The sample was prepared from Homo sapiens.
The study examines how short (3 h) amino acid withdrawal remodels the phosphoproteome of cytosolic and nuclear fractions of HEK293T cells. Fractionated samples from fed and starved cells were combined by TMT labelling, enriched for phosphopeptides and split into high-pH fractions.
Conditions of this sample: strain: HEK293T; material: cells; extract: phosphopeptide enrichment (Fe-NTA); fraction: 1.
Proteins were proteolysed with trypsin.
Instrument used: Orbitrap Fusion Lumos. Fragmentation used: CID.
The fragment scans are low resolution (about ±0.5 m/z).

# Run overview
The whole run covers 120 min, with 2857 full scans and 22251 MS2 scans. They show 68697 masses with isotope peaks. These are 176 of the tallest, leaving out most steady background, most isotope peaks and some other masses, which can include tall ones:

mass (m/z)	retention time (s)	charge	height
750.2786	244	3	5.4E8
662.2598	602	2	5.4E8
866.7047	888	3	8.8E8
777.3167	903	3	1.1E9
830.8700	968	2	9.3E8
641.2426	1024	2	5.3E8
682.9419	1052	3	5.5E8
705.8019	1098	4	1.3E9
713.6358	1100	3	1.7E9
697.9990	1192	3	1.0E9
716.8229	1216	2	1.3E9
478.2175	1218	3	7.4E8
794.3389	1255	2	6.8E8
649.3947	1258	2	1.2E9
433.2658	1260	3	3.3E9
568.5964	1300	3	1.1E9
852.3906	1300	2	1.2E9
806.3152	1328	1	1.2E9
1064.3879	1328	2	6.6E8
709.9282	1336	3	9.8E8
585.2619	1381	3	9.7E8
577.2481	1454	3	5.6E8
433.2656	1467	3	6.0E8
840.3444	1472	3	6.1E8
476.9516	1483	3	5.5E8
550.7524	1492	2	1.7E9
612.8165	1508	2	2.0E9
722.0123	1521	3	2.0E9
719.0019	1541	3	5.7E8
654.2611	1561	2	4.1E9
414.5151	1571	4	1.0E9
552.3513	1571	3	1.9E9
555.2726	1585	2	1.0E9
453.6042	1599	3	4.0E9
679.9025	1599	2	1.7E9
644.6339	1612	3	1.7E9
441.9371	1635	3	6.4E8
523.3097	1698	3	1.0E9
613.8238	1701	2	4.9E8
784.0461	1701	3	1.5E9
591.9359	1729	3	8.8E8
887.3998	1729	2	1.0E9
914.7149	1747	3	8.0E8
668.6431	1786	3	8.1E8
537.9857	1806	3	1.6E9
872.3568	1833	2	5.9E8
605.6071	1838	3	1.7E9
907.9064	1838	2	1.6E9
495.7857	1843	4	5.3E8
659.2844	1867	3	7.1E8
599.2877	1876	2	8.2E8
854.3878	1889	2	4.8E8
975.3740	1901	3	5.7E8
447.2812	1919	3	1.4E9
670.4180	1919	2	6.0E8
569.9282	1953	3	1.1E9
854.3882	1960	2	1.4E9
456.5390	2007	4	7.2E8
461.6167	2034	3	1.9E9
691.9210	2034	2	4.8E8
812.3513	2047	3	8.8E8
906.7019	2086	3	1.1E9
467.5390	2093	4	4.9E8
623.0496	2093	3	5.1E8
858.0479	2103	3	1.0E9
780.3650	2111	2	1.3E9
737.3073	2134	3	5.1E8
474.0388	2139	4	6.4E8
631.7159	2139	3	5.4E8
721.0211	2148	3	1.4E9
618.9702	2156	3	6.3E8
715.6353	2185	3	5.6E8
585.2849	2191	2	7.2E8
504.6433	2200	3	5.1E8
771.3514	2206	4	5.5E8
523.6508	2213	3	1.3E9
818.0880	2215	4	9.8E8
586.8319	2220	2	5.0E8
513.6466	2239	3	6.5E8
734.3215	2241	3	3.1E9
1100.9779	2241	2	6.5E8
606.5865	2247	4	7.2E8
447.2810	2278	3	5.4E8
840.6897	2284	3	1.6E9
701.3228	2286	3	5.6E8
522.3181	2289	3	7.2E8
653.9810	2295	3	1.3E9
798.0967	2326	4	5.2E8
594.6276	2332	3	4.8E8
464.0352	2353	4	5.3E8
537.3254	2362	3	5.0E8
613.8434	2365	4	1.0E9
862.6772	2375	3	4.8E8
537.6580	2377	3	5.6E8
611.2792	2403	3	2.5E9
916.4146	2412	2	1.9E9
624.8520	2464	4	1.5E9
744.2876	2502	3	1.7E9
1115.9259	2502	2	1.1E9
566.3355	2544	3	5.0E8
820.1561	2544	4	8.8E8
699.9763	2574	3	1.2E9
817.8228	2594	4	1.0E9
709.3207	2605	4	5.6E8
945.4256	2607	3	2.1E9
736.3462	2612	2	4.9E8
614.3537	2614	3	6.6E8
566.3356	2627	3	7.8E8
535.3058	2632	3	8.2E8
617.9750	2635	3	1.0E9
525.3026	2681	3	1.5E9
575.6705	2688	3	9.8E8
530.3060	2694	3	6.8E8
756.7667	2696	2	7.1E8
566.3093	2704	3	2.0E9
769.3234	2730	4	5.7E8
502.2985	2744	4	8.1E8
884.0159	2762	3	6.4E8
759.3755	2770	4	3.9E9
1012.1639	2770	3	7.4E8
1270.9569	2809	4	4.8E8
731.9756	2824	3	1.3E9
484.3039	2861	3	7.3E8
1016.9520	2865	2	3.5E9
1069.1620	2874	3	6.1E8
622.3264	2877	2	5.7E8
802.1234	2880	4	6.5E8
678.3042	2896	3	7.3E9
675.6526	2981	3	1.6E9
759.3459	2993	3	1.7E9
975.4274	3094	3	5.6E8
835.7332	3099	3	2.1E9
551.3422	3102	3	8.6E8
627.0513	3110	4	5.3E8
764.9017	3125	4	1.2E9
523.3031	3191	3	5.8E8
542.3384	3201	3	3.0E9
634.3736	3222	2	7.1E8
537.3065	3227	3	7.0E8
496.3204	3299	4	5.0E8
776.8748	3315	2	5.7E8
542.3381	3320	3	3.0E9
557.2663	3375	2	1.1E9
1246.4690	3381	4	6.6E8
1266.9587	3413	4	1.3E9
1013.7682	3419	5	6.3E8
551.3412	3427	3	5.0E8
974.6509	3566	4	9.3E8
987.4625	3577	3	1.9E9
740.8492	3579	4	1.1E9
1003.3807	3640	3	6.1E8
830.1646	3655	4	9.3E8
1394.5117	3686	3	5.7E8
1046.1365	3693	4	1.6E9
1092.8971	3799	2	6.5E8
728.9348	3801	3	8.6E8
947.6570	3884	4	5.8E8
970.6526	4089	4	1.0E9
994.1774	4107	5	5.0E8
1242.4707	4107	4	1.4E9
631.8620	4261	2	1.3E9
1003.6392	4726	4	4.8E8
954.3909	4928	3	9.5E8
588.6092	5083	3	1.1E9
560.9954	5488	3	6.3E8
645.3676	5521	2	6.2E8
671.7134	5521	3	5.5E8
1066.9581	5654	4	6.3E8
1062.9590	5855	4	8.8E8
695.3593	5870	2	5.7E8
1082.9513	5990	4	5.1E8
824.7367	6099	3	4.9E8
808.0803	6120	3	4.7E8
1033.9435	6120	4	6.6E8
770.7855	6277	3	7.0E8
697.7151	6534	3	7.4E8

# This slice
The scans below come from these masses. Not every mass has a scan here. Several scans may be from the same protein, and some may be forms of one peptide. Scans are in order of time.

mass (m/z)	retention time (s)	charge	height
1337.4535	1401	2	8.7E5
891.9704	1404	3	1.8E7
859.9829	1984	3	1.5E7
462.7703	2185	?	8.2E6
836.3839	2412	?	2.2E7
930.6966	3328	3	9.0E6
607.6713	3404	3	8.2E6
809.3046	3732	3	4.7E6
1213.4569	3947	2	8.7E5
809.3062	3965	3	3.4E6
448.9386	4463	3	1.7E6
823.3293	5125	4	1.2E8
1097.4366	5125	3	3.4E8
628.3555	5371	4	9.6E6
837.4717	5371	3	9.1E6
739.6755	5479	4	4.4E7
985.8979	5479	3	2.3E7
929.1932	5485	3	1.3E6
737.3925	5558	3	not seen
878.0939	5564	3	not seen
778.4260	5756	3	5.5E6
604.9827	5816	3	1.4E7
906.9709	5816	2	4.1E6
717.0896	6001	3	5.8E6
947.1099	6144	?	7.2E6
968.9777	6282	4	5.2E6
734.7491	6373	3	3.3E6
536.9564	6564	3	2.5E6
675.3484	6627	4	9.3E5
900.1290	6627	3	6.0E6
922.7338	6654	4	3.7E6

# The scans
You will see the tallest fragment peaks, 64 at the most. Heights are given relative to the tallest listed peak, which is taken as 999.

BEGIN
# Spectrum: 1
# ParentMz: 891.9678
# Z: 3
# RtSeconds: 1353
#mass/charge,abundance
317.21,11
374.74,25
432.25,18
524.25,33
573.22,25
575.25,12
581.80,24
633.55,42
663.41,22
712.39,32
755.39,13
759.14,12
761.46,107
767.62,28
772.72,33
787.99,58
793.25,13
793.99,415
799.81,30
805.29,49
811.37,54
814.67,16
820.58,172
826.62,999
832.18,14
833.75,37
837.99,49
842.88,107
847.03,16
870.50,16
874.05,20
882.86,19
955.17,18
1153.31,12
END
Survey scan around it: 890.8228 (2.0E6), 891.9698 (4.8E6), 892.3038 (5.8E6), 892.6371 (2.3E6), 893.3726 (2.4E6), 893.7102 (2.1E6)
Annotated peaks: 633.55 = y3 | 374.74 = y4 2+ | 573.22 = y7 2+ | 712.39 = y9 2+ | 772.72 = y15 3+ | 524.25 = y7-H3PO4 2+ | 581.80 = y8-H3PO4 2+ | 663.41 = y9-H3PO4 2+ | 811.37 = y11-H3PO4 2+ | 575.25 = b3-H3PO4 | 1153.31 = b7-H3PO4 | 799.81 = b10-H3PO4 2+
Peptide call: (tmt)-EM(ox)S(ph)S(ph)DS(ph)EYDS(ph)DDDRTK(tmt)
Confidence: high, 85%
Not ruled out: none

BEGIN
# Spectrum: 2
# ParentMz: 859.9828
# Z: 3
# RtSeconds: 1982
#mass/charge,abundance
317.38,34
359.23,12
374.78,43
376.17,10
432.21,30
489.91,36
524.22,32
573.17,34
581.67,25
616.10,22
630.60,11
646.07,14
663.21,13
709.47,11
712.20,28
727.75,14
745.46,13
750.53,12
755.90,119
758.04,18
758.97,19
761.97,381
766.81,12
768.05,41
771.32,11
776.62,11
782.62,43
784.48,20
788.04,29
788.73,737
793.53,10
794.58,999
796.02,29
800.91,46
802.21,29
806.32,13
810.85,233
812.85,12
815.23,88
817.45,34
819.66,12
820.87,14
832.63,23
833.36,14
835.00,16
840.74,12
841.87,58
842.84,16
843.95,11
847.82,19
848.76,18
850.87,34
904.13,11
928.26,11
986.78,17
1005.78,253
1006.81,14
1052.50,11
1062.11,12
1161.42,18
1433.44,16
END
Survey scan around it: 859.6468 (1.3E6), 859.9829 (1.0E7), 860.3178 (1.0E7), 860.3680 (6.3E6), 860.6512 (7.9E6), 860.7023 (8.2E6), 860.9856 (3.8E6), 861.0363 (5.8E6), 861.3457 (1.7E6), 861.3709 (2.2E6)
Annotated peaks: 317.38 = y3 2+ | 374.78 = y4 2+ | 432.21 = y5 2+ | 489.91 = y6 2+ | 573.17 = y7 2+ | 712.20 = y9 2+ | 800.91 = b10 2+ | 524.22 = y7-H3PO4 2+ | 581.67 = y8-H3PO4 2+ | 768.05 = y10-H2O 2+
Peptide call: (tmt)-EMS(ph)S(ph)DSEYDS(ph)DDDRTK(tmt)
Confidence: low, 45%
Not ruled out: (tmt)-EMS(ph)SDS(ph)EYDS(ph)DDDRTK(tmt) (very low, 25%); (tmt)-EMSS(ph)DS(ph)EYDS(ph)DDDRTK(tmt) (very low, 20%)
The site of the modification is ambiguous.

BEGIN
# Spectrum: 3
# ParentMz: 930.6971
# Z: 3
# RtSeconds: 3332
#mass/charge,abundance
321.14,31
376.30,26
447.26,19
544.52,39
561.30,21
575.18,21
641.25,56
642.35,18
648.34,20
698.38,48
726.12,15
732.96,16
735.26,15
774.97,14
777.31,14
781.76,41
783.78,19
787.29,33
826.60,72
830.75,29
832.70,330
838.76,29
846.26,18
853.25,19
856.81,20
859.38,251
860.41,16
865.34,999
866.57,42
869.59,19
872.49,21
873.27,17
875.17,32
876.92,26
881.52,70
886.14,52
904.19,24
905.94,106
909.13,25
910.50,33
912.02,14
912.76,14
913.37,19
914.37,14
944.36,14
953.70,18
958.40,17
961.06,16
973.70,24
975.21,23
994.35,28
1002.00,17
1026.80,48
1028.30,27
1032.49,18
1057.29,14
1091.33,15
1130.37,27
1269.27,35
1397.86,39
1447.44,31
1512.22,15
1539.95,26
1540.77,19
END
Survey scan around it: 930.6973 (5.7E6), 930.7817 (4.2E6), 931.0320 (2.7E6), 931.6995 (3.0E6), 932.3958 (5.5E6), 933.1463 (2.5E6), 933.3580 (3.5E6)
Annotated peaks: 376.30 = y1 | 561.30 = y3 | 648.34 = y4 | 1130.37 = y8 | 832.70 = y12 2+ | 641.25 = b3 | 830.75 = b12 2+ | 859.38 = b13 2+ | 1032.49 = y8-H3PO4 | 826.60 = b6-H3PO4 | 781.76 = b12-H3PO4 2+ | 875.17 = b14-H3PO4 2+ | 642.35 = b3 iso1
Peptide call: (tmt)-S(ph)DELLGSDDS(ph)HDGES(ph)ESNAK(tmt)
Confidence: low, 60%
Not ruled out: (tmt)-SDELLGS(ph)DDS(ph)HDGES(ph)ESNAK(tmt) (very low, 30%)
The site of the modification is ambiguous.

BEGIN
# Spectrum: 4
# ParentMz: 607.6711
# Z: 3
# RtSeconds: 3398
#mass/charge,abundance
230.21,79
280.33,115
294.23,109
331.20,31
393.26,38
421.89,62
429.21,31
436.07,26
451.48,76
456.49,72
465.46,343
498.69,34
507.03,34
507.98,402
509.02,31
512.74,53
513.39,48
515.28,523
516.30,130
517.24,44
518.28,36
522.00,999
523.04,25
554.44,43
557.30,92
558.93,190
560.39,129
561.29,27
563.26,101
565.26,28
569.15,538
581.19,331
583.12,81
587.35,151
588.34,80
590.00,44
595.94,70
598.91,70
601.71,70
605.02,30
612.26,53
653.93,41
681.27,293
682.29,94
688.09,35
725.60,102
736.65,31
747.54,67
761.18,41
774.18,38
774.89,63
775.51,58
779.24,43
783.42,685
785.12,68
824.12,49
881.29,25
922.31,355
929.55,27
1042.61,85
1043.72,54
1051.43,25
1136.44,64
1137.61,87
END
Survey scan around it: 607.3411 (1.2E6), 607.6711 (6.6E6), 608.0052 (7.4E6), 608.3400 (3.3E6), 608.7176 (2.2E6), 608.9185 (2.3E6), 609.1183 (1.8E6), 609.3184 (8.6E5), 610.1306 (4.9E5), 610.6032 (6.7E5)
Annotated peaks: 331.20 = y3 | 515.28 = y5 | 779.24 = y7 | 1137.61 = y11 | 569.15 = y11 2+ | 587.35 = b1 | 294.23 = b1 2+ | 929.55 = b5 | 465.46 = b5 2+ | 1042.61 = b6 | 522.00 = b6 2+ | 824.12 = b12 2+ | 681.27 = y7-H3PO4 | 560.39 = y11-H2O 2+ | 605.02 = b8-H3PO4 2+ | 725.60 = b11-H3PO4 2+ | 516.30 = y5 iso1 | 1043.72 = b6 iso1
Peptide call: (tmt)-K(tmt)PTGSLPS(ph)PSGVR
Confidence: very high, 99%
Not ruled out: none

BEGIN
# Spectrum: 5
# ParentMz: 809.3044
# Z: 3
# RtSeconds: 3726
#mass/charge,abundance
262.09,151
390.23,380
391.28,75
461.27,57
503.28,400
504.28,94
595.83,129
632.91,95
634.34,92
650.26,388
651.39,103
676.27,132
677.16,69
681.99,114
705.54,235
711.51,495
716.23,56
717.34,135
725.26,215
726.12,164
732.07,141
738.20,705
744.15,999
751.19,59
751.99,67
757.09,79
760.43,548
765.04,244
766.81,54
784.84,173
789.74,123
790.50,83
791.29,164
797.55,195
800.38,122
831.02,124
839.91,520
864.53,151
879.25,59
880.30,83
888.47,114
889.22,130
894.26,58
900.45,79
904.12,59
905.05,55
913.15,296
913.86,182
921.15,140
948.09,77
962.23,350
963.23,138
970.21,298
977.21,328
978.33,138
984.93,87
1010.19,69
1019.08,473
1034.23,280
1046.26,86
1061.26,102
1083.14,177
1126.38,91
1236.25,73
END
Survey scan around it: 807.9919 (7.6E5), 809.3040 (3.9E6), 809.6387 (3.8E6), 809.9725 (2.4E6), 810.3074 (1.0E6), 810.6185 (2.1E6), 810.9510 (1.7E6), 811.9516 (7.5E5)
Annotated peaks: 262.09 = y2 | 390.23 = y3 | 503.28 = y4 | 650.26 = y5 | 894.26 = y7 | 1061.26 = y8 | 595.83 = y9 2+ | 681.99 = y11 2+ | 725.26 = y12 2+ | 789.74 = y13 2+ | 791.29 = b4 | 977.21 = b6 | 766.81 = b11 2+ | 889.22 = b13 2+ | 962.23 = b14 2+ | 1019.08 = b15 2+ | 1083.14 = b16 2+ | 1126.38 = b17 2+ | 632.91 = y11-H3PO4 2+ | 676.27 = y12-H3PO4 2+ | 716.23 = y12-H2O 2+ | 879.25 = b6-H3PO4 | 1046.26 = b7-H2O | 634.34 = b10-H3PO4 2+ | 839.91 = b13-H3PO4 2+ | 391.28 = y3 iso1 | 504.28 = y4 iso1 | 651.39 = y5 iso1 | 978.33 = b6 iso1
Peptide call: (tmt)-INS(ph)S(ph)GESGDES(ph)DEFLQSR
Confidence: high, 95%
Not ruled out: none

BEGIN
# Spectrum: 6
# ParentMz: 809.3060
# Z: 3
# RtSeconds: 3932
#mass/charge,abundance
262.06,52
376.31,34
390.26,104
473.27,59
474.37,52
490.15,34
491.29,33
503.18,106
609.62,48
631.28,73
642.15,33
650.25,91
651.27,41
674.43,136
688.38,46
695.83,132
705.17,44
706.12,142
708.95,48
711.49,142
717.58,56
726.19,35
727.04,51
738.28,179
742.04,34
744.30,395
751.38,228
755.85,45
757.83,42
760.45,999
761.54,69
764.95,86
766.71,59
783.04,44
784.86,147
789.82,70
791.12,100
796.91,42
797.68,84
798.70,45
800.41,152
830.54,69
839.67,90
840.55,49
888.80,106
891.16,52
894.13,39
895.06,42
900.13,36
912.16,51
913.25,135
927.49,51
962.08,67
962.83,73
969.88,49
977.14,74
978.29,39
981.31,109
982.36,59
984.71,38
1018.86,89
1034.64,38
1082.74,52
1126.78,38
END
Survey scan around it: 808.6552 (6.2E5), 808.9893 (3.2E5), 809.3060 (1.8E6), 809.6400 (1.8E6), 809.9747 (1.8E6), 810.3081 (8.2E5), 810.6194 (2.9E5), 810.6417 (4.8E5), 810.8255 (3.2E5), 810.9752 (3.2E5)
The same precursor as scan 5, but 3 min later. A modification may sit on another residue here, which would move the fragments between the two sites. The peaks in common include scan 5's b11 2+, b13 2+, b15 2+, b16 2+, y2, y4, y5 and y13 2+.
Annotated peaks: 262.06 = y2 | 503.18 = y4 | 650.25 = y5 | 981.31 = y8 | 789.82 = y13 2+ | 791.12 = b4 | 977.14 = b6 | 766.71 = b11 2+ | 888.80 = b13 2+ | 1018.86 = b15 2+ | 1082.74 = b16 2+ | 609.62 = b9-H3PO4 2+ | 674.43 = b10-H3PO4 2+ | 839.67 = b13-H3PO4 2+ | 913.25 = b14-H3PO4 2+ | 969.88 = b15-H3PO4 2+ | 390.26 = y6 2+ or y3 | 651.27 = y5 iso1 | 978.29 = b6 iso1 | 982.36 = y8 iso1
Peptide call: (tmt)-INS(ph)S(ph)GES(ph)GDESDEFLQSR
Confidence: moderate, 80%
Not ruled out: none

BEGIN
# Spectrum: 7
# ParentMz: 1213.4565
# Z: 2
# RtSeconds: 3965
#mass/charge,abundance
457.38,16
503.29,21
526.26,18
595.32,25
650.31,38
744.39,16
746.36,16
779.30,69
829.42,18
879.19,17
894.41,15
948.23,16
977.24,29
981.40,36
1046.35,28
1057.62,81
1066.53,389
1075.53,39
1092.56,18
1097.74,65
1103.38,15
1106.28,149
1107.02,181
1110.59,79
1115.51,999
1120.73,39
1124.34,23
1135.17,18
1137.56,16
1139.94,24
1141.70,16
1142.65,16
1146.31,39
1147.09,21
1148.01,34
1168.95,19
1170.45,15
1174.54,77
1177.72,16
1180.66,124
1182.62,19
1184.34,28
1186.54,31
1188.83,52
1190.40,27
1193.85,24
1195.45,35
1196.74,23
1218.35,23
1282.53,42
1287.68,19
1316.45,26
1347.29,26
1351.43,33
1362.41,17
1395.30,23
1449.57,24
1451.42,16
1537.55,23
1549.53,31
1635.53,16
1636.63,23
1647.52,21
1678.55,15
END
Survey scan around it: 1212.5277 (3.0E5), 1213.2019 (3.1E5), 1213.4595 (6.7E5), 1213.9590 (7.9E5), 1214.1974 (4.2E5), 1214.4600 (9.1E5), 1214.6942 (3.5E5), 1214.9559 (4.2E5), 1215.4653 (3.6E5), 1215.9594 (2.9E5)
The same neutral mass as scan 5, in a different charge state, but 4 min later. A modification may sit on another residue here, which would move the fragments between the two sites. Recurring here: that scan's b6, y4, y5 and y7.
Annotated peaks: 503.29 = y4 | 650.31 = y5 | 779.30 = y6 | 894.41 = y7 | 981.40 = y8 | 1110.59 = y9 | 1282.53 = y11 | 1449.57 = y12 | 977.24 = b6 | 1316.45 = b9 | 1647.52 = b12 | 1351.43 = y12-H3PO4 | 1537.55 = y14-H3PO4 | 526.26 = b3-H3PO4 | 1046.35 = b7-H3PO4 | 1103.38 = b8-H3PO4 | 1184.34 = b8-NH3 | 1218.35 = b9-H3PO4 | 1347.29 = b10-H3PO4 | 1549.53 = b12-H3PO4 | 1678.55 = b13-H3PO4
Peptide call: (tmt)-INS(ph)S(ph)GES(ph)GDESDEFLQSR
Confidence: very high, 98%
Not ruled out: none

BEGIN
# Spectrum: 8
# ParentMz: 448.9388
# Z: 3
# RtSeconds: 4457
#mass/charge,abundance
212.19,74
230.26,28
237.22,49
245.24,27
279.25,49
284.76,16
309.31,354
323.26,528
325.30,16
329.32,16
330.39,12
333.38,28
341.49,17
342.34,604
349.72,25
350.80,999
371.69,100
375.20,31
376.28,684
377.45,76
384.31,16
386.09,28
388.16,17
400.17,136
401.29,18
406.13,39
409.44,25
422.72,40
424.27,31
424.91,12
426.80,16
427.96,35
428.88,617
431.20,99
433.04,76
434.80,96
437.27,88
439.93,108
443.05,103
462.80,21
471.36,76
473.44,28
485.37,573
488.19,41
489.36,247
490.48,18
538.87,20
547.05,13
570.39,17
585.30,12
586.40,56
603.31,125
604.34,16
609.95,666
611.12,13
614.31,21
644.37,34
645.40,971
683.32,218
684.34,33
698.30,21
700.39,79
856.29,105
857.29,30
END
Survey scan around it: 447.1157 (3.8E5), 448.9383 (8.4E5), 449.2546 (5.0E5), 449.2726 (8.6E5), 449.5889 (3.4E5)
Annotated peaks: no assignments
Peptide call: no peptide assigned

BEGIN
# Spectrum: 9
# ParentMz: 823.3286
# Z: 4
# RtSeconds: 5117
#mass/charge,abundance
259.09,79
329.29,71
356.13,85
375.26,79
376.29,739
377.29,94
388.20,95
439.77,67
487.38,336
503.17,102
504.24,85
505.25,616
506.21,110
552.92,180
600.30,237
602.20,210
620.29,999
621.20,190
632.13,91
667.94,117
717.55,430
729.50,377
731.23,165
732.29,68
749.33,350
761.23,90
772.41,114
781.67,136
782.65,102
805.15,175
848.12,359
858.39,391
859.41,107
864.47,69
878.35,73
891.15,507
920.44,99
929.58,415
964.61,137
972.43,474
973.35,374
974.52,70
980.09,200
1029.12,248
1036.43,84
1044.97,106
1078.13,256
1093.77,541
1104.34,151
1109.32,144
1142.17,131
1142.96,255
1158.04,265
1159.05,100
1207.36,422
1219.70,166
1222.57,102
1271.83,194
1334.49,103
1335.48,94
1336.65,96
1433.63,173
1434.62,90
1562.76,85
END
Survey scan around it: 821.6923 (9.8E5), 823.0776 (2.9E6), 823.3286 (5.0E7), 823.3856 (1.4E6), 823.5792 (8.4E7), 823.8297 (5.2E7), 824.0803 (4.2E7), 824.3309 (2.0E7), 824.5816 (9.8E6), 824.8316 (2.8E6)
Annotated peaks: 376.29 = y1 | 505.25 = y2 | 620.29 = y3 | 749.33 = y4 | 375.26 = y4 2+ | 878.35 = y5 | 439.77 = y5 2+ | 929.58 = y12 2+ | 1036.43 = y14 2+ | 1093.77 = y15 2+ | 329.29 = b1 | 600.30 = b4 | 729.50 = b5 | 858.39 = b6 | 552.92 = b8 2+ | 1334.49 = b10 | 667.94 = b10 2+ | 1433.63 = b11 | 717.55 = b11 2+ | 1562.76 = b12 | 1078.13 = b16 2+ | 1207.36 = b18 2+ | 1271.83 = b19 2+ | 602.20 = y3-H2O | 731.23 = y4-H2O | 920.44 = y12-H2O 2+ | 1044.97 = y15-H3PO4 2+ | 964.61 = b15-H3PO4 2+ | 1029.12 = b16-H3PO4 2+ | 1158.04 = b18-H3PO4 2+ | 1222.57 = b19-H3PO4 2+ | 388.20 = a2 | 487.38 = b3 or b7 2+ | 781.67 = b12 2+ or y10 2+ | 377.29 = y1 iso1 | 506.21 = y2 iso1 | 621.20 = y3 iso1 | 859.41 = b6 iso1 | 1335.48 = b10 iso1 | 1434.62 = b11 iso1
Peptide call: (tmt)-VSALEEDMDDVES(ph)S(ph)EEEEEEDEK(tmt)
Confidence: very high, 99%
Not ruled out: none

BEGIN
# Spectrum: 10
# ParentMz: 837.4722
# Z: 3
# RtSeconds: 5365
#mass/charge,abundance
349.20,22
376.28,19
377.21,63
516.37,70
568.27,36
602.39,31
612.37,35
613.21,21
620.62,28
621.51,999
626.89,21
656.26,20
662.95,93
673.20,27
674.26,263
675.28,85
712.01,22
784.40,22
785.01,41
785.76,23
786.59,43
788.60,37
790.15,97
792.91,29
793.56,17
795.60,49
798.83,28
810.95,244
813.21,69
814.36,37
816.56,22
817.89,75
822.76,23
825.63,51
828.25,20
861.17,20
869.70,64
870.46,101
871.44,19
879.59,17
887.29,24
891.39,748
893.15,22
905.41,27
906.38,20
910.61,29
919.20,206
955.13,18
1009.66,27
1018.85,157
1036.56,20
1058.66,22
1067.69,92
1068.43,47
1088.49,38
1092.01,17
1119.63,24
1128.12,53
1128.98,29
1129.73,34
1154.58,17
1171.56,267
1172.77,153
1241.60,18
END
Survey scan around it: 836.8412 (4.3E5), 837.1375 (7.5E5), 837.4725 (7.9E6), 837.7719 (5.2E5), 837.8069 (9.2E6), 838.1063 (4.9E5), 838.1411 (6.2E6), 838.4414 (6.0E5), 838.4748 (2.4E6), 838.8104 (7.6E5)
Annotated peaks: 674.26 = y4 | 621.51 = y7 2+ | 1067.69 = y15 2+ | 377.21 = b1 | 602.39 = b3 | 673.20 = b4 | 786.59 = b5 | 1088.49 = b8 | 919.20 = b12 2+ | 662.95 = y8-H3PO4 2+ | 1171.56 = b9-H3PO4 | 349.20 = a1 | 675.28 = y4 iso1
Peptide call: (tmt)-FPQALTSNT(ph)PLK(tmt)PSNK(tmt)
Confidence: high, 95%
Not ruled out: none

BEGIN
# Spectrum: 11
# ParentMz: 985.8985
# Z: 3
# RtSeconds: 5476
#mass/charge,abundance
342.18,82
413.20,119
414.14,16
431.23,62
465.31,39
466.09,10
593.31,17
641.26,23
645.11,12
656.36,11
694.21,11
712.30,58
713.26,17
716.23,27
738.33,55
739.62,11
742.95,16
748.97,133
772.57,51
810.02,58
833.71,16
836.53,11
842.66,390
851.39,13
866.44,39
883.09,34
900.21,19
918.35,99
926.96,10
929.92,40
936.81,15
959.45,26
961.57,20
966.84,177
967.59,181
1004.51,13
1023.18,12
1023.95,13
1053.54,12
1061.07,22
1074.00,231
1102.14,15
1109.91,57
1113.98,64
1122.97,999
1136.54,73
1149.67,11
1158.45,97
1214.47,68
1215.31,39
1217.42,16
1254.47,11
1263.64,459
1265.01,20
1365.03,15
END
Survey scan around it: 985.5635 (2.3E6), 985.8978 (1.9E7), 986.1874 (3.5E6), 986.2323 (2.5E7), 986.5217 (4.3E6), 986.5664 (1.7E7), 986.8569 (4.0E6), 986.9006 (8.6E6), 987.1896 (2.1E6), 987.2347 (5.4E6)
Annotated peaks: 929.92 = y4 | 465.31 = y4 2+ | 883.09 = y9 2+ | 966.84 = y11 2+ | 1122.97 = y14 2+ | 748.97 = y14 3+ | 1158.45 = y15 2+ | 772.57 = y15 3+ | 1263.64 = y17 2+ | 842.66 = y17 3+ | 866.44 = y18 3+ | 431.23 = b4 | 641.26 = b6 | 712.30 = b7 | 1214.47 = y17-H3PO4 2+ | 342.18 = b3-H2O | 413.20 = b4-H2O | 918.35 = y11-H3PO4 2+ or y10 2+ | 1074.00 = y14-H3PO4 2+ or y13 2+ | 414.14 = b4-H2O iso1 | 713.26 = b7 iso1
Peptide call: (ac)-SETAPLAPTIPAPAEK(tmt)T(ph)PVK(tmt)K(tmt)
Confidence: high, 95%
Not ruled out: none

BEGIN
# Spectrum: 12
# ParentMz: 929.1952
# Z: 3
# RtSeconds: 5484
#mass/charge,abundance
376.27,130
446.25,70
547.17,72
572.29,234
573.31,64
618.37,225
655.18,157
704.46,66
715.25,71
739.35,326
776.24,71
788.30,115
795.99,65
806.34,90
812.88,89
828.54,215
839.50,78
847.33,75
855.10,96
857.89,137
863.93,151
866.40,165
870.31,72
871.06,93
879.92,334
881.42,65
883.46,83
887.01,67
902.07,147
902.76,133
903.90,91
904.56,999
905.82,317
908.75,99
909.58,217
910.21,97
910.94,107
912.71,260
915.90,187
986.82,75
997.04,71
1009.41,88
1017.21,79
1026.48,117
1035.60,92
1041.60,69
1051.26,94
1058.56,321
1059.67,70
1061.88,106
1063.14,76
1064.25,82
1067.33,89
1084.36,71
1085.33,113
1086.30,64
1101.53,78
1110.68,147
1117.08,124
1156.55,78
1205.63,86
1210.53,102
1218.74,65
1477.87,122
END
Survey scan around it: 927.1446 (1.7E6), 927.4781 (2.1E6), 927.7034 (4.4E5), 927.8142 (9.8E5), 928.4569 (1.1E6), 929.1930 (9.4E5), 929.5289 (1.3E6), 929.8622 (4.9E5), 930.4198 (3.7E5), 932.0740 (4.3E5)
Annotated peaks: 376.27 = y1 | 572.29 = y3 | 1110.68 = y5 | 704.46 = y8 2+ | 788.30 = y10 2+ | 446.25 = b2 | 547.17 = b3 | 618.37 = b4 | 715.25 = b5 | 828.54 = b6 | 1017.21 = b16 2+ | 1205.63 = b19 2+ | 1477.87 = y10-H3PO4 | 795.99 = y11-H3PO4 2+ | 881.42 = b7-H2O | 1058.56 = b17-H3PO4 2+ | 573.31 = y3 iso1
Peptide call: (tmt)-SETAPLAPTIPAPAEK(tmt)T(ph)PVK(tmt)
Confidence: very high, 99%
Not ruled out: none

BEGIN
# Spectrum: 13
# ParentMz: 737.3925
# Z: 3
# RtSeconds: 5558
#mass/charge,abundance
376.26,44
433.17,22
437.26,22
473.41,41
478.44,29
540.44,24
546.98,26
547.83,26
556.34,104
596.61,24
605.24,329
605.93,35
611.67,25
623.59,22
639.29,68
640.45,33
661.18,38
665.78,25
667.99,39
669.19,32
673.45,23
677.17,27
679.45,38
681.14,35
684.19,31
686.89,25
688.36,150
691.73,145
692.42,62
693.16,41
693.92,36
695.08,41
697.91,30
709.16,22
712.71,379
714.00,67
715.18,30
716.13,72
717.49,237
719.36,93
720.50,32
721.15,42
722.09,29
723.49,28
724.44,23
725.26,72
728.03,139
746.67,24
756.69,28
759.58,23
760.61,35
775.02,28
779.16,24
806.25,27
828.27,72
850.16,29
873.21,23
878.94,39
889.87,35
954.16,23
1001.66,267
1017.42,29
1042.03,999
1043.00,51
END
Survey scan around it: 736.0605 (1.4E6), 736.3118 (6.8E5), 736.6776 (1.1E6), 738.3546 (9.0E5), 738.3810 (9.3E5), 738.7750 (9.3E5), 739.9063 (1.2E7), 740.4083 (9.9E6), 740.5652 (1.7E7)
Annotated peaks: 376.26 = y1 | 605.24 = y9 2+ | 1001.66 = b8 | 691.73 = b12 2+ | 556.34 = y9-H3PO4 2+
Peptide call: (tmt)-TLAGMGLQPGNIS(ph)PTSK(tmt)
Confidence: moderate, 70%
Not ruled out: (tmt)-TLAGMGLQPGNISPTS(ph)K(tmt) (very low, 15%); (tmt)-TLAGMGLQPGNISPT(ph)SK(tmt) (very low, 5%)
The site of the modification is ambiguous.

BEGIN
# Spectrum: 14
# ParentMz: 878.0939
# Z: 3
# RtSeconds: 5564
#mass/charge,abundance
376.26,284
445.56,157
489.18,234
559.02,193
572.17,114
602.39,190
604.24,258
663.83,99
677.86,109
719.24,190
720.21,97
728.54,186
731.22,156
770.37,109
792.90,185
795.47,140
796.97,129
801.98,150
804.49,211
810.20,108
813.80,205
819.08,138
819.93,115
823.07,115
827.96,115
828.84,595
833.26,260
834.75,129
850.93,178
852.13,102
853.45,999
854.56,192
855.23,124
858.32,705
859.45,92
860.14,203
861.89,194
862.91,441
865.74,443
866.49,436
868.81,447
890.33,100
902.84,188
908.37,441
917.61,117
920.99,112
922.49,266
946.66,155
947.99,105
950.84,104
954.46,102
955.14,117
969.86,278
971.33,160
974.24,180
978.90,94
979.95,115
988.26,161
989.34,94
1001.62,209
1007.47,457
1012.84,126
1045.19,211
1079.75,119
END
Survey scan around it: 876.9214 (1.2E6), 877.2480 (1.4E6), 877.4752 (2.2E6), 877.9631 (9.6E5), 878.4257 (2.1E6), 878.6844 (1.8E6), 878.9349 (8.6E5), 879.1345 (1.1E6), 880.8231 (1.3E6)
Annotated peaks: 376.26 = y1 | 862.91 = y12 2+ | 795.47 = b5 | 908.37 = b6 | 604.24 = b9 2+ | 677.86 = b10 2+ | 728.54 = b11 2+ | 801.98 = b12 2+ | 865.74 = b13 2+ | 804.49 = y5-H3PO4
Peptide call: (tmt)-NLNHSLPSDFTFQNMNS(ph)K(tmt)
Confidence: very high, 99%
Not ruled out: none

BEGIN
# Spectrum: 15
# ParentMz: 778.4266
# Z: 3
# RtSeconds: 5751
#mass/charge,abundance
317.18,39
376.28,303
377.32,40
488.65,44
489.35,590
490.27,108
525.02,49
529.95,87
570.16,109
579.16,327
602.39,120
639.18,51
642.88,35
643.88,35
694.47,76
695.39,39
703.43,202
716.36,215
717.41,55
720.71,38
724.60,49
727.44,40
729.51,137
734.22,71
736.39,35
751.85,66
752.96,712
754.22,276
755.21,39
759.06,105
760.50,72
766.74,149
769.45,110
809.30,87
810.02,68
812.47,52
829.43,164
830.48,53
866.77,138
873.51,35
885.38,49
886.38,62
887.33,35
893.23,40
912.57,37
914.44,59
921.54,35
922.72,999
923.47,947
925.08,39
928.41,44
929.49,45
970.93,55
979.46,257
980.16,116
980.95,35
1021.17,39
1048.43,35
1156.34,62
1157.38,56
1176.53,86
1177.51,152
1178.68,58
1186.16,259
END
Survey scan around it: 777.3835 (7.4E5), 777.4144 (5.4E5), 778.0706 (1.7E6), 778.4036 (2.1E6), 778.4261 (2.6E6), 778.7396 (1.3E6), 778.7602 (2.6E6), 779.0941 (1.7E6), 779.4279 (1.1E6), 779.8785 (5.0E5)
Annotated peaks: 376.28 = y1 | 489.35 = y2 | 602.39 = y3 | 716.36 = y4 | 829.43 = y5 | 317.18 = b1 | 703.43 = b10 2+ | 752.96 = b11 2+ | 809.30 = b12 2+ | 866.77 = b13 2+ | 922.72 = b14 2+ | 979.46 = b15 2+ | 812.47 = y5-NH3 | 760.50 = b12-H3PO4 2+ | 377.32 = y1 iso1 | 490.27 = y2 iso1 | 717.41 = y4 iso1 | 830.48 = y5 iso1
Peptide call: (tmt)-SPSS(ph)PQQQQQVLNILK(tmt)
Confidence: moderate, 70%
Not ruled out: (tmt)-SPS(ph)SPQQQQQVLNILK(tmt) (very low, 20%); (tmt)-S(ph)PSSPQQQQQVLNILK(tmt) (very low, 5%)
The site of the modification is ambiguous.

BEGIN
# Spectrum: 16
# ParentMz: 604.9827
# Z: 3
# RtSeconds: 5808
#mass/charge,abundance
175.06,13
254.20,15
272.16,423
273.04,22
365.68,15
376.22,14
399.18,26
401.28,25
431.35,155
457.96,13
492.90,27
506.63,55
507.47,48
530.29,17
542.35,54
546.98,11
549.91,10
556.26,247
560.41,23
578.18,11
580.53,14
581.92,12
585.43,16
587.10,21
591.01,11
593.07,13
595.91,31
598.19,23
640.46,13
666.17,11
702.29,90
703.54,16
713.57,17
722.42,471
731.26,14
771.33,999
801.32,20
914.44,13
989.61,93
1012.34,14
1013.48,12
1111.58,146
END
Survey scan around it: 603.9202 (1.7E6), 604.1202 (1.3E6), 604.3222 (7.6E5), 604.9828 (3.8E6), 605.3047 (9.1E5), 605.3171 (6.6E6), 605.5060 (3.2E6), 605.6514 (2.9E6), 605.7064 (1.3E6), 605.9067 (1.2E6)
Annotated peaks: 272.16 = y2 | 702.29 = y6 | 506.63 = b6 2+ | 1111.58 = b7 | 771.33 = b11 2+ | 595.91 = b8-H2O 2+ | 722.42 = b11-H3PO4 2+ | 556.26 = b7 2+ or b8-H3PO4 2+
Peptide call: (tmt)-RQFS(ph)ALVPAFDPR
Confidence: very high, 99%
Not ruled out: none

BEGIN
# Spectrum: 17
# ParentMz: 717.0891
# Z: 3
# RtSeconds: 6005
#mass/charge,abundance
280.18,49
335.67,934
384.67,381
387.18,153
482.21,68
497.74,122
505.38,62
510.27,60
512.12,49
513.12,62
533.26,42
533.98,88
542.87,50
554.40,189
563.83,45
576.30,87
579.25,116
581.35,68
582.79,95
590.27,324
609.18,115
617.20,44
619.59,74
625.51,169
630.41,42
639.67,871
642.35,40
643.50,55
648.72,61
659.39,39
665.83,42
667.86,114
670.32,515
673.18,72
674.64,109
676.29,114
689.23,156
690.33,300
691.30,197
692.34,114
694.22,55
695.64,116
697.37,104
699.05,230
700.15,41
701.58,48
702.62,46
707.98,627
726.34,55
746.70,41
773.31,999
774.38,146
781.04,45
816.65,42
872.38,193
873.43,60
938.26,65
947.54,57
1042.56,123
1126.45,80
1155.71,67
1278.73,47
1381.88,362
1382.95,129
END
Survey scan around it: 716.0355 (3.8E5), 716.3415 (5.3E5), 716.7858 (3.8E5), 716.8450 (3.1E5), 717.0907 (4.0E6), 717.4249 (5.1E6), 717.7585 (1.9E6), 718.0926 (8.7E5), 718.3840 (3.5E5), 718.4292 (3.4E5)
Annotated peaks: 482.21 = y4 | 579.25 = y5 | 676.29 = y6 | 773.31 = y7 | 387.18 = y7 2+ | 872.38 = y8 | 1042.56 = y10 | 1155.71 = y11 | 1381.88 = y13 | 497.74 = b4 2+ | 554.40 = b5 2+ | 582.79 = b6 2+ | 689.23 = b8 2+ | 659.39 = y6-NH3 | 670.32 = b2-H3PO4 | 335.67 = b2-H3PO4 2+ | 505.38 = b5-H3PO4 2+ | 533.98 = b6-H3PO4 2+ | 590.27 = b7-H3PO4 2+ | 630.41 = b7-H2O 2+ | 1278.73 = b8-H3PO4 | 384.67 = b2 2+ or b3-H3PO4 2+ | 639.67 = b7 2+ or b8-H3PO4 2+ | 774.38 = y7 iso1 | 873.43 = y8 iso1 | 1382.95 = y13 iso1
Peptide call: (tmt)-K(tmt)T(ph)PELGIVPPPPIPR
Confidence: very high, 99%
Not ruled out: none

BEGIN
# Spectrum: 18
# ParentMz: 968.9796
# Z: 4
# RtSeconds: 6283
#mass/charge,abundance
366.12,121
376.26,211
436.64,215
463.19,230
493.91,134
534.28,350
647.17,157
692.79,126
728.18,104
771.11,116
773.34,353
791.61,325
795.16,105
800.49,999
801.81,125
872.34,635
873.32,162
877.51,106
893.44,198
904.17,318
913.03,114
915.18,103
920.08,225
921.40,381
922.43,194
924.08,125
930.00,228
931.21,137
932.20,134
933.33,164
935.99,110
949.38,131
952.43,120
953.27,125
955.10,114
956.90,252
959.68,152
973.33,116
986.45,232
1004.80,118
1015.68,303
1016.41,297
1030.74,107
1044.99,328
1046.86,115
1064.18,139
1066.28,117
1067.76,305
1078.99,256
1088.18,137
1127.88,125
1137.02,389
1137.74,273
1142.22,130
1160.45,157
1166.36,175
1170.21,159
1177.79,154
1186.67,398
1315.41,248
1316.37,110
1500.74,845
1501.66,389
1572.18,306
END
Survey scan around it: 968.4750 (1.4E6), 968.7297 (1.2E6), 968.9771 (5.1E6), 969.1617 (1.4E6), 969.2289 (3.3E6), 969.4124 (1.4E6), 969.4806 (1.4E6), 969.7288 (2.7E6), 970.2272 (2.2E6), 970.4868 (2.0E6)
Annotated peaks: 376.26 = y1 | 463.19 = y2 | 534.28 = y3 | 647.17 = y4 | 872.34 = y6 | 436.64 = y6 2+ | 986.45 = y7 | 493.91 = y7 2+ | 800.49 = y14 2+ | 921.40 = y17 2+ | 956.90 = y18 2+ | 1186.67 = y22 2+ | 904.17 = b7 | 1315.41 = b10 | 1015.68 = b17 2+ | 1137.02 = b20 2+ | 973.33 = b8-H3PO4 | 1088.18 = b20-H3PO4 2+ | 1127.88 = b20-H2O 2+ | 1500.74 = b28 2+ or b12 | 873.32 = y6 iso1 | 1316.37 = b10 iso1
Peptide call: (tmt)-MGITGNTS(ph)PFGQPFSQAGGQPMGATGVNPQLASK(tmt) as its M+1 isotope
Confidence: moderate, 70%
Not ruled out: (tmt)-MGITGNTSPFGQPFS(ph)QAGGQPMGATGVNPQLASK(tmt) as its M+1 isotope (very low, 10%); (tmt)-MGIT(ph)GNTSPFGQPFSQAGGQPMGATGVNPQLASK(tmt) as its M+1 isotope (very low, 5%); (tmt)-MGITGNT(ph)SPFGQPFSQAGGQPMGATGVNPQLASK(tmt) as its M+1 isotope (very low, 5%)
The site of the modification is ambiguous.

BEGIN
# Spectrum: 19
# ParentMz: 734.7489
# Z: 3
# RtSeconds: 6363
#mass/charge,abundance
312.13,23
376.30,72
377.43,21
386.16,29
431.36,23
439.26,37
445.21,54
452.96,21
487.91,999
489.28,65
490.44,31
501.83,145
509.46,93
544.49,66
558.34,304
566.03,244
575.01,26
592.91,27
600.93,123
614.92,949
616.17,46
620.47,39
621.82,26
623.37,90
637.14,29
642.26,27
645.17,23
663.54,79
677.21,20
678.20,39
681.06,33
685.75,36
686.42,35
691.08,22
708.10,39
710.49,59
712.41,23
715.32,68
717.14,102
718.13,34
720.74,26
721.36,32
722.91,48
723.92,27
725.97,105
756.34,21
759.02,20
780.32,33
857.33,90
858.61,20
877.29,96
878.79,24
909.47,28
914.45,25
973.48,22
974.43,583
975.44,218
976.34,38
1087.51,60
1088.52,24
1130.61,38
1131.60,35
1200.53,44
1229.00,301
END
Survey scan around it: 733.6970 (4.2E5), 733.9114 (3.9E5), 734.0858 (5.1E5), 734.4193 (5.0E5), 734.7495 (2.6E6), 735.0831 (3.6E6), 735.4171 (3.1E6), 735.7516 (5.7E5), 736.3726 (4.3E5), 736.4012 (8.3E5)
Annotated peaks: 376.30 = y1 | 489.28 = y2 | 620.47 = y3 | 780.32 = y4 | 877.29 = y5 | 974.43 = y6 | 487.91 = y6 2+ | 1087.51 = y7 | 1200.53 = y8 | 600.93 = y8 2+ | 386.16 = b1 | 721.36 = b4 | 501.83 = b7 2+ | 558.34 = b8 2+ | 614.92 = b9 2+ | 857.33 = b13 2+ | 623.37 = b4-H3PO4 | 312.13 = b4-H3PO4 2+ | 452.96 = b7-H3PO4 2+ | 509.46 = b8-H3PO4 2+ | 1130.61 = b9-H3PO4 | 566.03 = b9-H3PO4 2+ | 377.43 = y1 iso1 | 975.44 = y6 iso1 | 1088.52 = y7 iso1
Peptide call: (tmt)-RPAS(ph)PALLLPPC(cam)MLK(tmt)
Confidence: very high, 99%
Not ruled out: none

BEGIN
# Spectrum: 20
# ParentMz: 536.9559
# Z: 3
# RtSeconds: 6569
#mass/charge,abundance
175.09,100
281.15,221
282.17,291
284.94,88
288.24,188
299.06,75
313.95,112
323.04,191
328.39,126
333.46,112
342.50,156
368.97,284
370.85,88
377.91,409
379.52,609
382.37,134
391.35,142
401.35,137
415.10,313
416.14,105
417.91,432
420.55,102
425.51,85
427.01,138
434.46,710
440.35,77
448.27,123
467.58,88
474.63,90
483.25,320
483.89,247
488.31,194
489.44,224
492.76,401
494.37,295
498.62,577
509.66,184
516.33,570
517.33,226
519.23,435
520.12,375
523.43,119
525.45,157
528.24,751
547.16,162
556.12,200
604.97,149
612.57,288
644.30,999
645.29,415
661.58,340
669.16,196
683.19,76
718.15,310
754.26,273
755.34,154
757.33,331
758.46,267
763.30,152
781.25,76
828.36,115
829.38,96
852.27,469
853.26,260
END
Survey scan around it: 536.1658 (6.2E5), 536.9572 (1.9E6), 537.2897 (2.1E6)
Annotated peaks: 175.09 = y1 | 288.24 = y2 | 401.35 = y3 | 516.33 = y4 | 644.30 = y5 | 757.33 = y6 | 379.52 = y6 2+ | 828.36 = y7 | 415.10 = y7 2+ | 781.25 = b5 | 852.27 = b6 | 483.25 = b7 2+ | 547.16 = b8 2+ | 604.97 = b9 2+ | 661.58 = b10 2+ | 718.15 = b11 2+ | 683.19 = b5-H3PO4 | 763.30 = b5-H2O | 377.91 = b6-H3PO4 2+ | 417.91 = b6-H2O 2+ | 434.46 = b7-H3PO4 2+ | 612.57 = b10-H3PO4 2+ | 669.16 = b11-H3PO4 2+ | 517.33 = y4 iso1 | 645.29 = y5 iso1 | 853.26 = b6 iso1
Peptide call: (tmt)-SIS(ph)PSALQDLLR
Confidence: moderate, 70%
Not ruled out: (tmt)-S(ph)ISPSALQDLLR (very low, 25%)
The site of the modification is ambiguous.

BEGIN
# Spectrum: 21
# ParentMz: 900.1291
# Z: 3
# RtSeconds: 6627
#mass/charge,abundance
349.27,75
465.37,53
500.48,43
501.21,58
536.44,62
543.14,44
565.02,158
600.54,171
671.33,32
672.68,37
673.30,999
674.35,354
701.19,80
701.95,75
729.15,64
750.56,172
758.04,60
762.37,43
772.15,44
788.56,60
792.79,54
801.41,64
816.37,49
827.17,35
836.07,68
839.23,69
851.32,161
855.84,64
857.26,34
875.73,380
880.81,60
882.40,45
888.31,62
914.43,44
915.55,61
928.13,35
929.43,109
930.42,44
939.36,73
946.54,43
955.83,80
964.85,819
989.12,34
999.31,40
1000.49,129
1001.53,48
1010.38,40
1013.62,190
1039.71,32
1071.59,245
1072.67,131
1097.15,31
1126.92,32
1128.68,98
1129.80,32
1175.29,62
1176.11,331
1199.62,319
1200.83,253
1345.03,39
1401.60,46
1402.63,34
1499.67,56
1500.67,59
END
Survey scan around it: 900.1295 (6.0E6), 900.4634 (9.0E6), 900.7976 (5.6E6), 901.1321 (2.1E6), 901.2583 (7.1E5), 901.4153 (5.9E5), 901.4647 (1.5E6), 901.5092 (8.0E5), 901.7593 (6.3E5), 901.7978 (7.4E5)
Annotated peaks: 349.27 = y3 | 673.30 = y6 | 939.36 = y8 | 1010.38 = y9 | 1499.67 = y14 | 750.56 = y14 2+ | 816.37 = b6 | 929.43 = b7 | 1000.49 = b8 | 1071.59 = b9 | 1128.68 = b10 | 565.02 = b10 2+ | 1199.62 = b11 | 600.54 = b11 2+ | 758.04 = b14 2+ | 1013.62 = b19 2+ | 1401.60 = y14-H3PO4 | 964.85 = b19-H3PO4 2+ | 674.35 = y6 iso1 | 930.42 = b7 iso1 | 1001.53 = b8 iso1 | 1072.67 = b9 iso1 | 1129.80 = b10 iso1 | 1500.67 = y14 iso1
Peptide call: (tmt)-LSVSSLLAAGAPMSSSAS(ph)VPNLSSR
Confidence: high, 95%
Not ruled out: none

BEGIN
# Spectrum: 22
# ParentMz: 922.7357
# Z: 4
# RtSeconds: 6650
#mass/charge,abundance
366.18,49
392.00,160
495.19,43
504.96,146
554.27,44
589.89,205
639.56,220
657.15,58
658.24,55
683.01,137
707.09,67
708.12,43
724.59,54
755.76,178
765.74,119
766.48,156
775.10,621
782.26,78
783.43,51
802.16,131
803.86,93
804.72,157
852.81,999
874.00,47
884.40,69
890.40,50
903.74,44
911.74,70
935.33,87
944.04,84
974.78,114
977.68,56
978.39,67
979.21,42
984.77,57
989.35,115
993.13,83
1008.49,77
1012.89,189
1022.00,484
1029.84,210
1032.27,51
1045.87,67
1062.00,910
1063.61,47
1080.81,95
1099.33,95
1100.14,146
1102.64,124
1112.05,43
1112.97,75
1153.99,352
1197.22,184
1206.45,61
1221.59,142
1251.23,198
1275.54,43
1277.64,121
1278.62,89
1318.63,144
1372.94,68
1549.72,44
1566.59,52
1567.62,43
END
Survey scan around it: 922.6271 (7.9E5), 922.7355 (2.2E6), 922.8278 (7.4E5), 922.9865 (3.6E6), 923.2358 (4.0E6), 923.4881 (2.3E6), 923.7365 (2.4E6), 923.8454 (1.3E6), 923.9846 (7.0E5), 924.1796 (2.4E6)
Annotated peaks: 392.00 = y5 2+ | 911.74 = y6 | 504.96 = y7 2+ | 707.09 = y11 2+ | 755.76 = y12 2+ | 803.86 = y13 2+ | 852.81 = y14 2+ | 1062.00 = y18 2+ | 1112.05 = y19 2+ | 589.89 = b9 2+ | 1277.64 = b10 | 639.56 = b10 2+ | 683.01 = b11 2+ | 1566.59 = b13 | 993.13 = b17 2+ | 1197.22 = y21-H2O 2+ | 944.04 = b17-H3PO4 2+ | 1012.89 = y17 2+ or y18-H3PO4 2+ | 1153.99 = y20-H2O 2+ or y20-NH3 2+ | 1278.62 = b10 iso1 | 1567.62 = b13 iso1
Peptide call: (tmt)-YPLC(cam)SADAAVSTTPPGS(ph)PPPPPPLPEPPVLK(tmt)
Confidence: moderate, 80%
Not ruled out: (tmt)-YPLC(cam)SADAAVSTT(ph)PPGSPPPPPPLPEPPVLK(tmt) (very low, 5%)
The site of the modification is ambiguous.

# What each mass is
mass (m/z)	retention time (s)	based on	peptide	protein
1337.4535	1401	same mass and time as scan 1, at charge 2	(tmt)-EM(ox)S(ph)S(ph)DS(ph)EYDS(ph)DDDRTK(tmt)	EIF5B
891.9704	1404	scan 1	(tmt)-EM(ox)S(ph)S(ph)DS(ph)EYDS(ph)DDDRTK(tmt)	EIF5B
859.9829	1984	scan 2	(tmt)-EMS(ph)S(ph)DSEYDS(ph)DDDRTK(tmt) (site uncertain)	EIF5B
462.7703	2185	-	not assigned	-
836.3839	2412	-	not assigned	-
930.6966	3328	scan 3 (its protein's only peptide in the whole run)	(tmt)-S(ph)DELLGSDDS(ph)HDGES(ph)ESNAK(tmt) (site uncertain)	BRCA1 (rests on one peptide)
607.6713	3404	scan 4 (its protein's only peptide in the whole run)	(tmt)-K(tmt)PTGSLPS(ph)PSGVR	EML1 (rests on one peptide)
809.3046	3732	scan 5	(tmt)-INS(ph)S(ph)GESGDES(ph)DEFLQSR	EIF5B
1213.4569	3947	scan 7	(tmt)-INS(ph)S(ph)GES(ph)GDESDEFLQSR	EIF5B
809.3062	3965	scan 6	(tmt)-INS(ph)S(ph)GES(ph)GDESDEFLQSR (uncertain)	EIF5B, if the peptide is right
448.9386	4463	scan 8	not assigned	-
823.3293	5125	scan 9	(tmt)-VSALEEDMDDVES(ph)S(ph)EEEEEEDEK(tmt)	PRPF38A
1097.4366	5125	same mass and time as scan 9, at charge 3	(tmt)-VSALEEDMDDVES(ph)S(ph)EEEEEEDEK(tmt)	PRPF38A
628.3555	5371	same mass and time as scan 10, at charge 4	(tmt)-FPQALTSNT(ph)PLK(tmt)PSNK(tmt)	LEMD3
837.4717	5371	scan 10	(tmt)-FPQALTSNT(ph)PLK(tmt)PSNK(tmt)	LEMD3
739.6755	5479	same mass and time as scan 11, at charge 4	(ac)-SETAPLAPTIPAPAEK(tmt)T(ph)PVK(tmt)K(tmt)	H1-3
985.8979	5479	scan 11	(ac)-SETAPLAPTIPAPAEK(tmt)T(ph)PVK(tmt)K(tmt)	H1-3
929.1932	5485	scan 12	(tmt)-SETAPLAPTIPAPAEK(tmt)T(ph)PVK(tmt)	H1-3
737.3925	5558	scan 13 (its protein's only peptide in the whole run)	(tmt)-TLAGMGLQPGNIS(ph)PTSK(tmt) (site uncertain)	PRKCH (rests on one peptide)
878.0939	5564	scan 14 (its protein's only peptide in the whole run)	(tmt)-NLNHSLPSDFTFQNMNS(ph)K(tmt)	STK38 (rests on one peptide)
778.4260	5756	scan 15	(tmt)-SPSS(ph)PQQQQQVLNILK(tmt) (site uncertain)	CREBBP
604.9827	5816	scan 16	(tmt)-RQFS(ph)ALVPAFDPR	HECTD1
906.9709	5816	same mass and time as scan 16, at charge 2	(tmt)-RQFS(ph)ALVPAFDPR	HECTD1
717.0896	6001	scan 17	(tmt)-K(tmt)T(ph)PELGIVPPPPIPR	DENND1A
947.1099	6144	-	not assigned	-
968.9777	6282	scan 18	(tmt)-MGITGNTS(ph)PFGQPFSQAGGQPMGATGVNPQLASK(tmt) as its M+1 isotope (site uncertain)	CREBBP
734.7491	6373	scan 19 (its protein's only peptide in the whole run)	(tmt)-RPAS(ph)PALLLPPC(cam)MLK(tmt)	BRF2 (rests on one peptide)
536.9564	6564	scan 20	(tmt)-SIS(ph)PSALQDLLR (site uncertain)	CREBBP
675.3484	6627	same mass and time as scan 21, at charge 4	(tmt)-LSVSSLLAAGAPMSSSAS(ph)VPNLSSR	HECTD1
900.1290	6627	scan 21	(tmt)-LSVSSLLAAGAPMSSSAS(ph)VPNLSSR	HECTD1
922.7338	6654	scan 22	(tmt)-YPLC(cam)SADAAVSTTPPGS(ph)PPPPPPLPEPPVLK(tmt) (site uncertain)	DIDO1

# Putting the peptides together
- Scans 1, 2, 5 and 7: 2 peptides of Eukaryotic translation initiation factor 5B (EIF5B, O60841). These scans cover residues 180-197 and 586-601 of its 1220 residues. Scan 6 may belong here too.
- Scans 11 and 12: 2 peptides of Histone H1.3 (H1-3, P16402). These scans cover residues 2-22 of its 221 residues.
- Scans 15, 18 and 20: 3 peptides of CREB-binding protein (CREBBP, Q92793). These scans cover residues 267-300, 2061-2072 and 2076-2091 of its 2442 residues.
- Scans 16 and 21: 2 peptides of E3 ubiquitin-protein ligase HECTD1 (HECTD1, Q9ULT8). These scans cover residues 1516-1540 and 1769-1781 of its 2610 residues.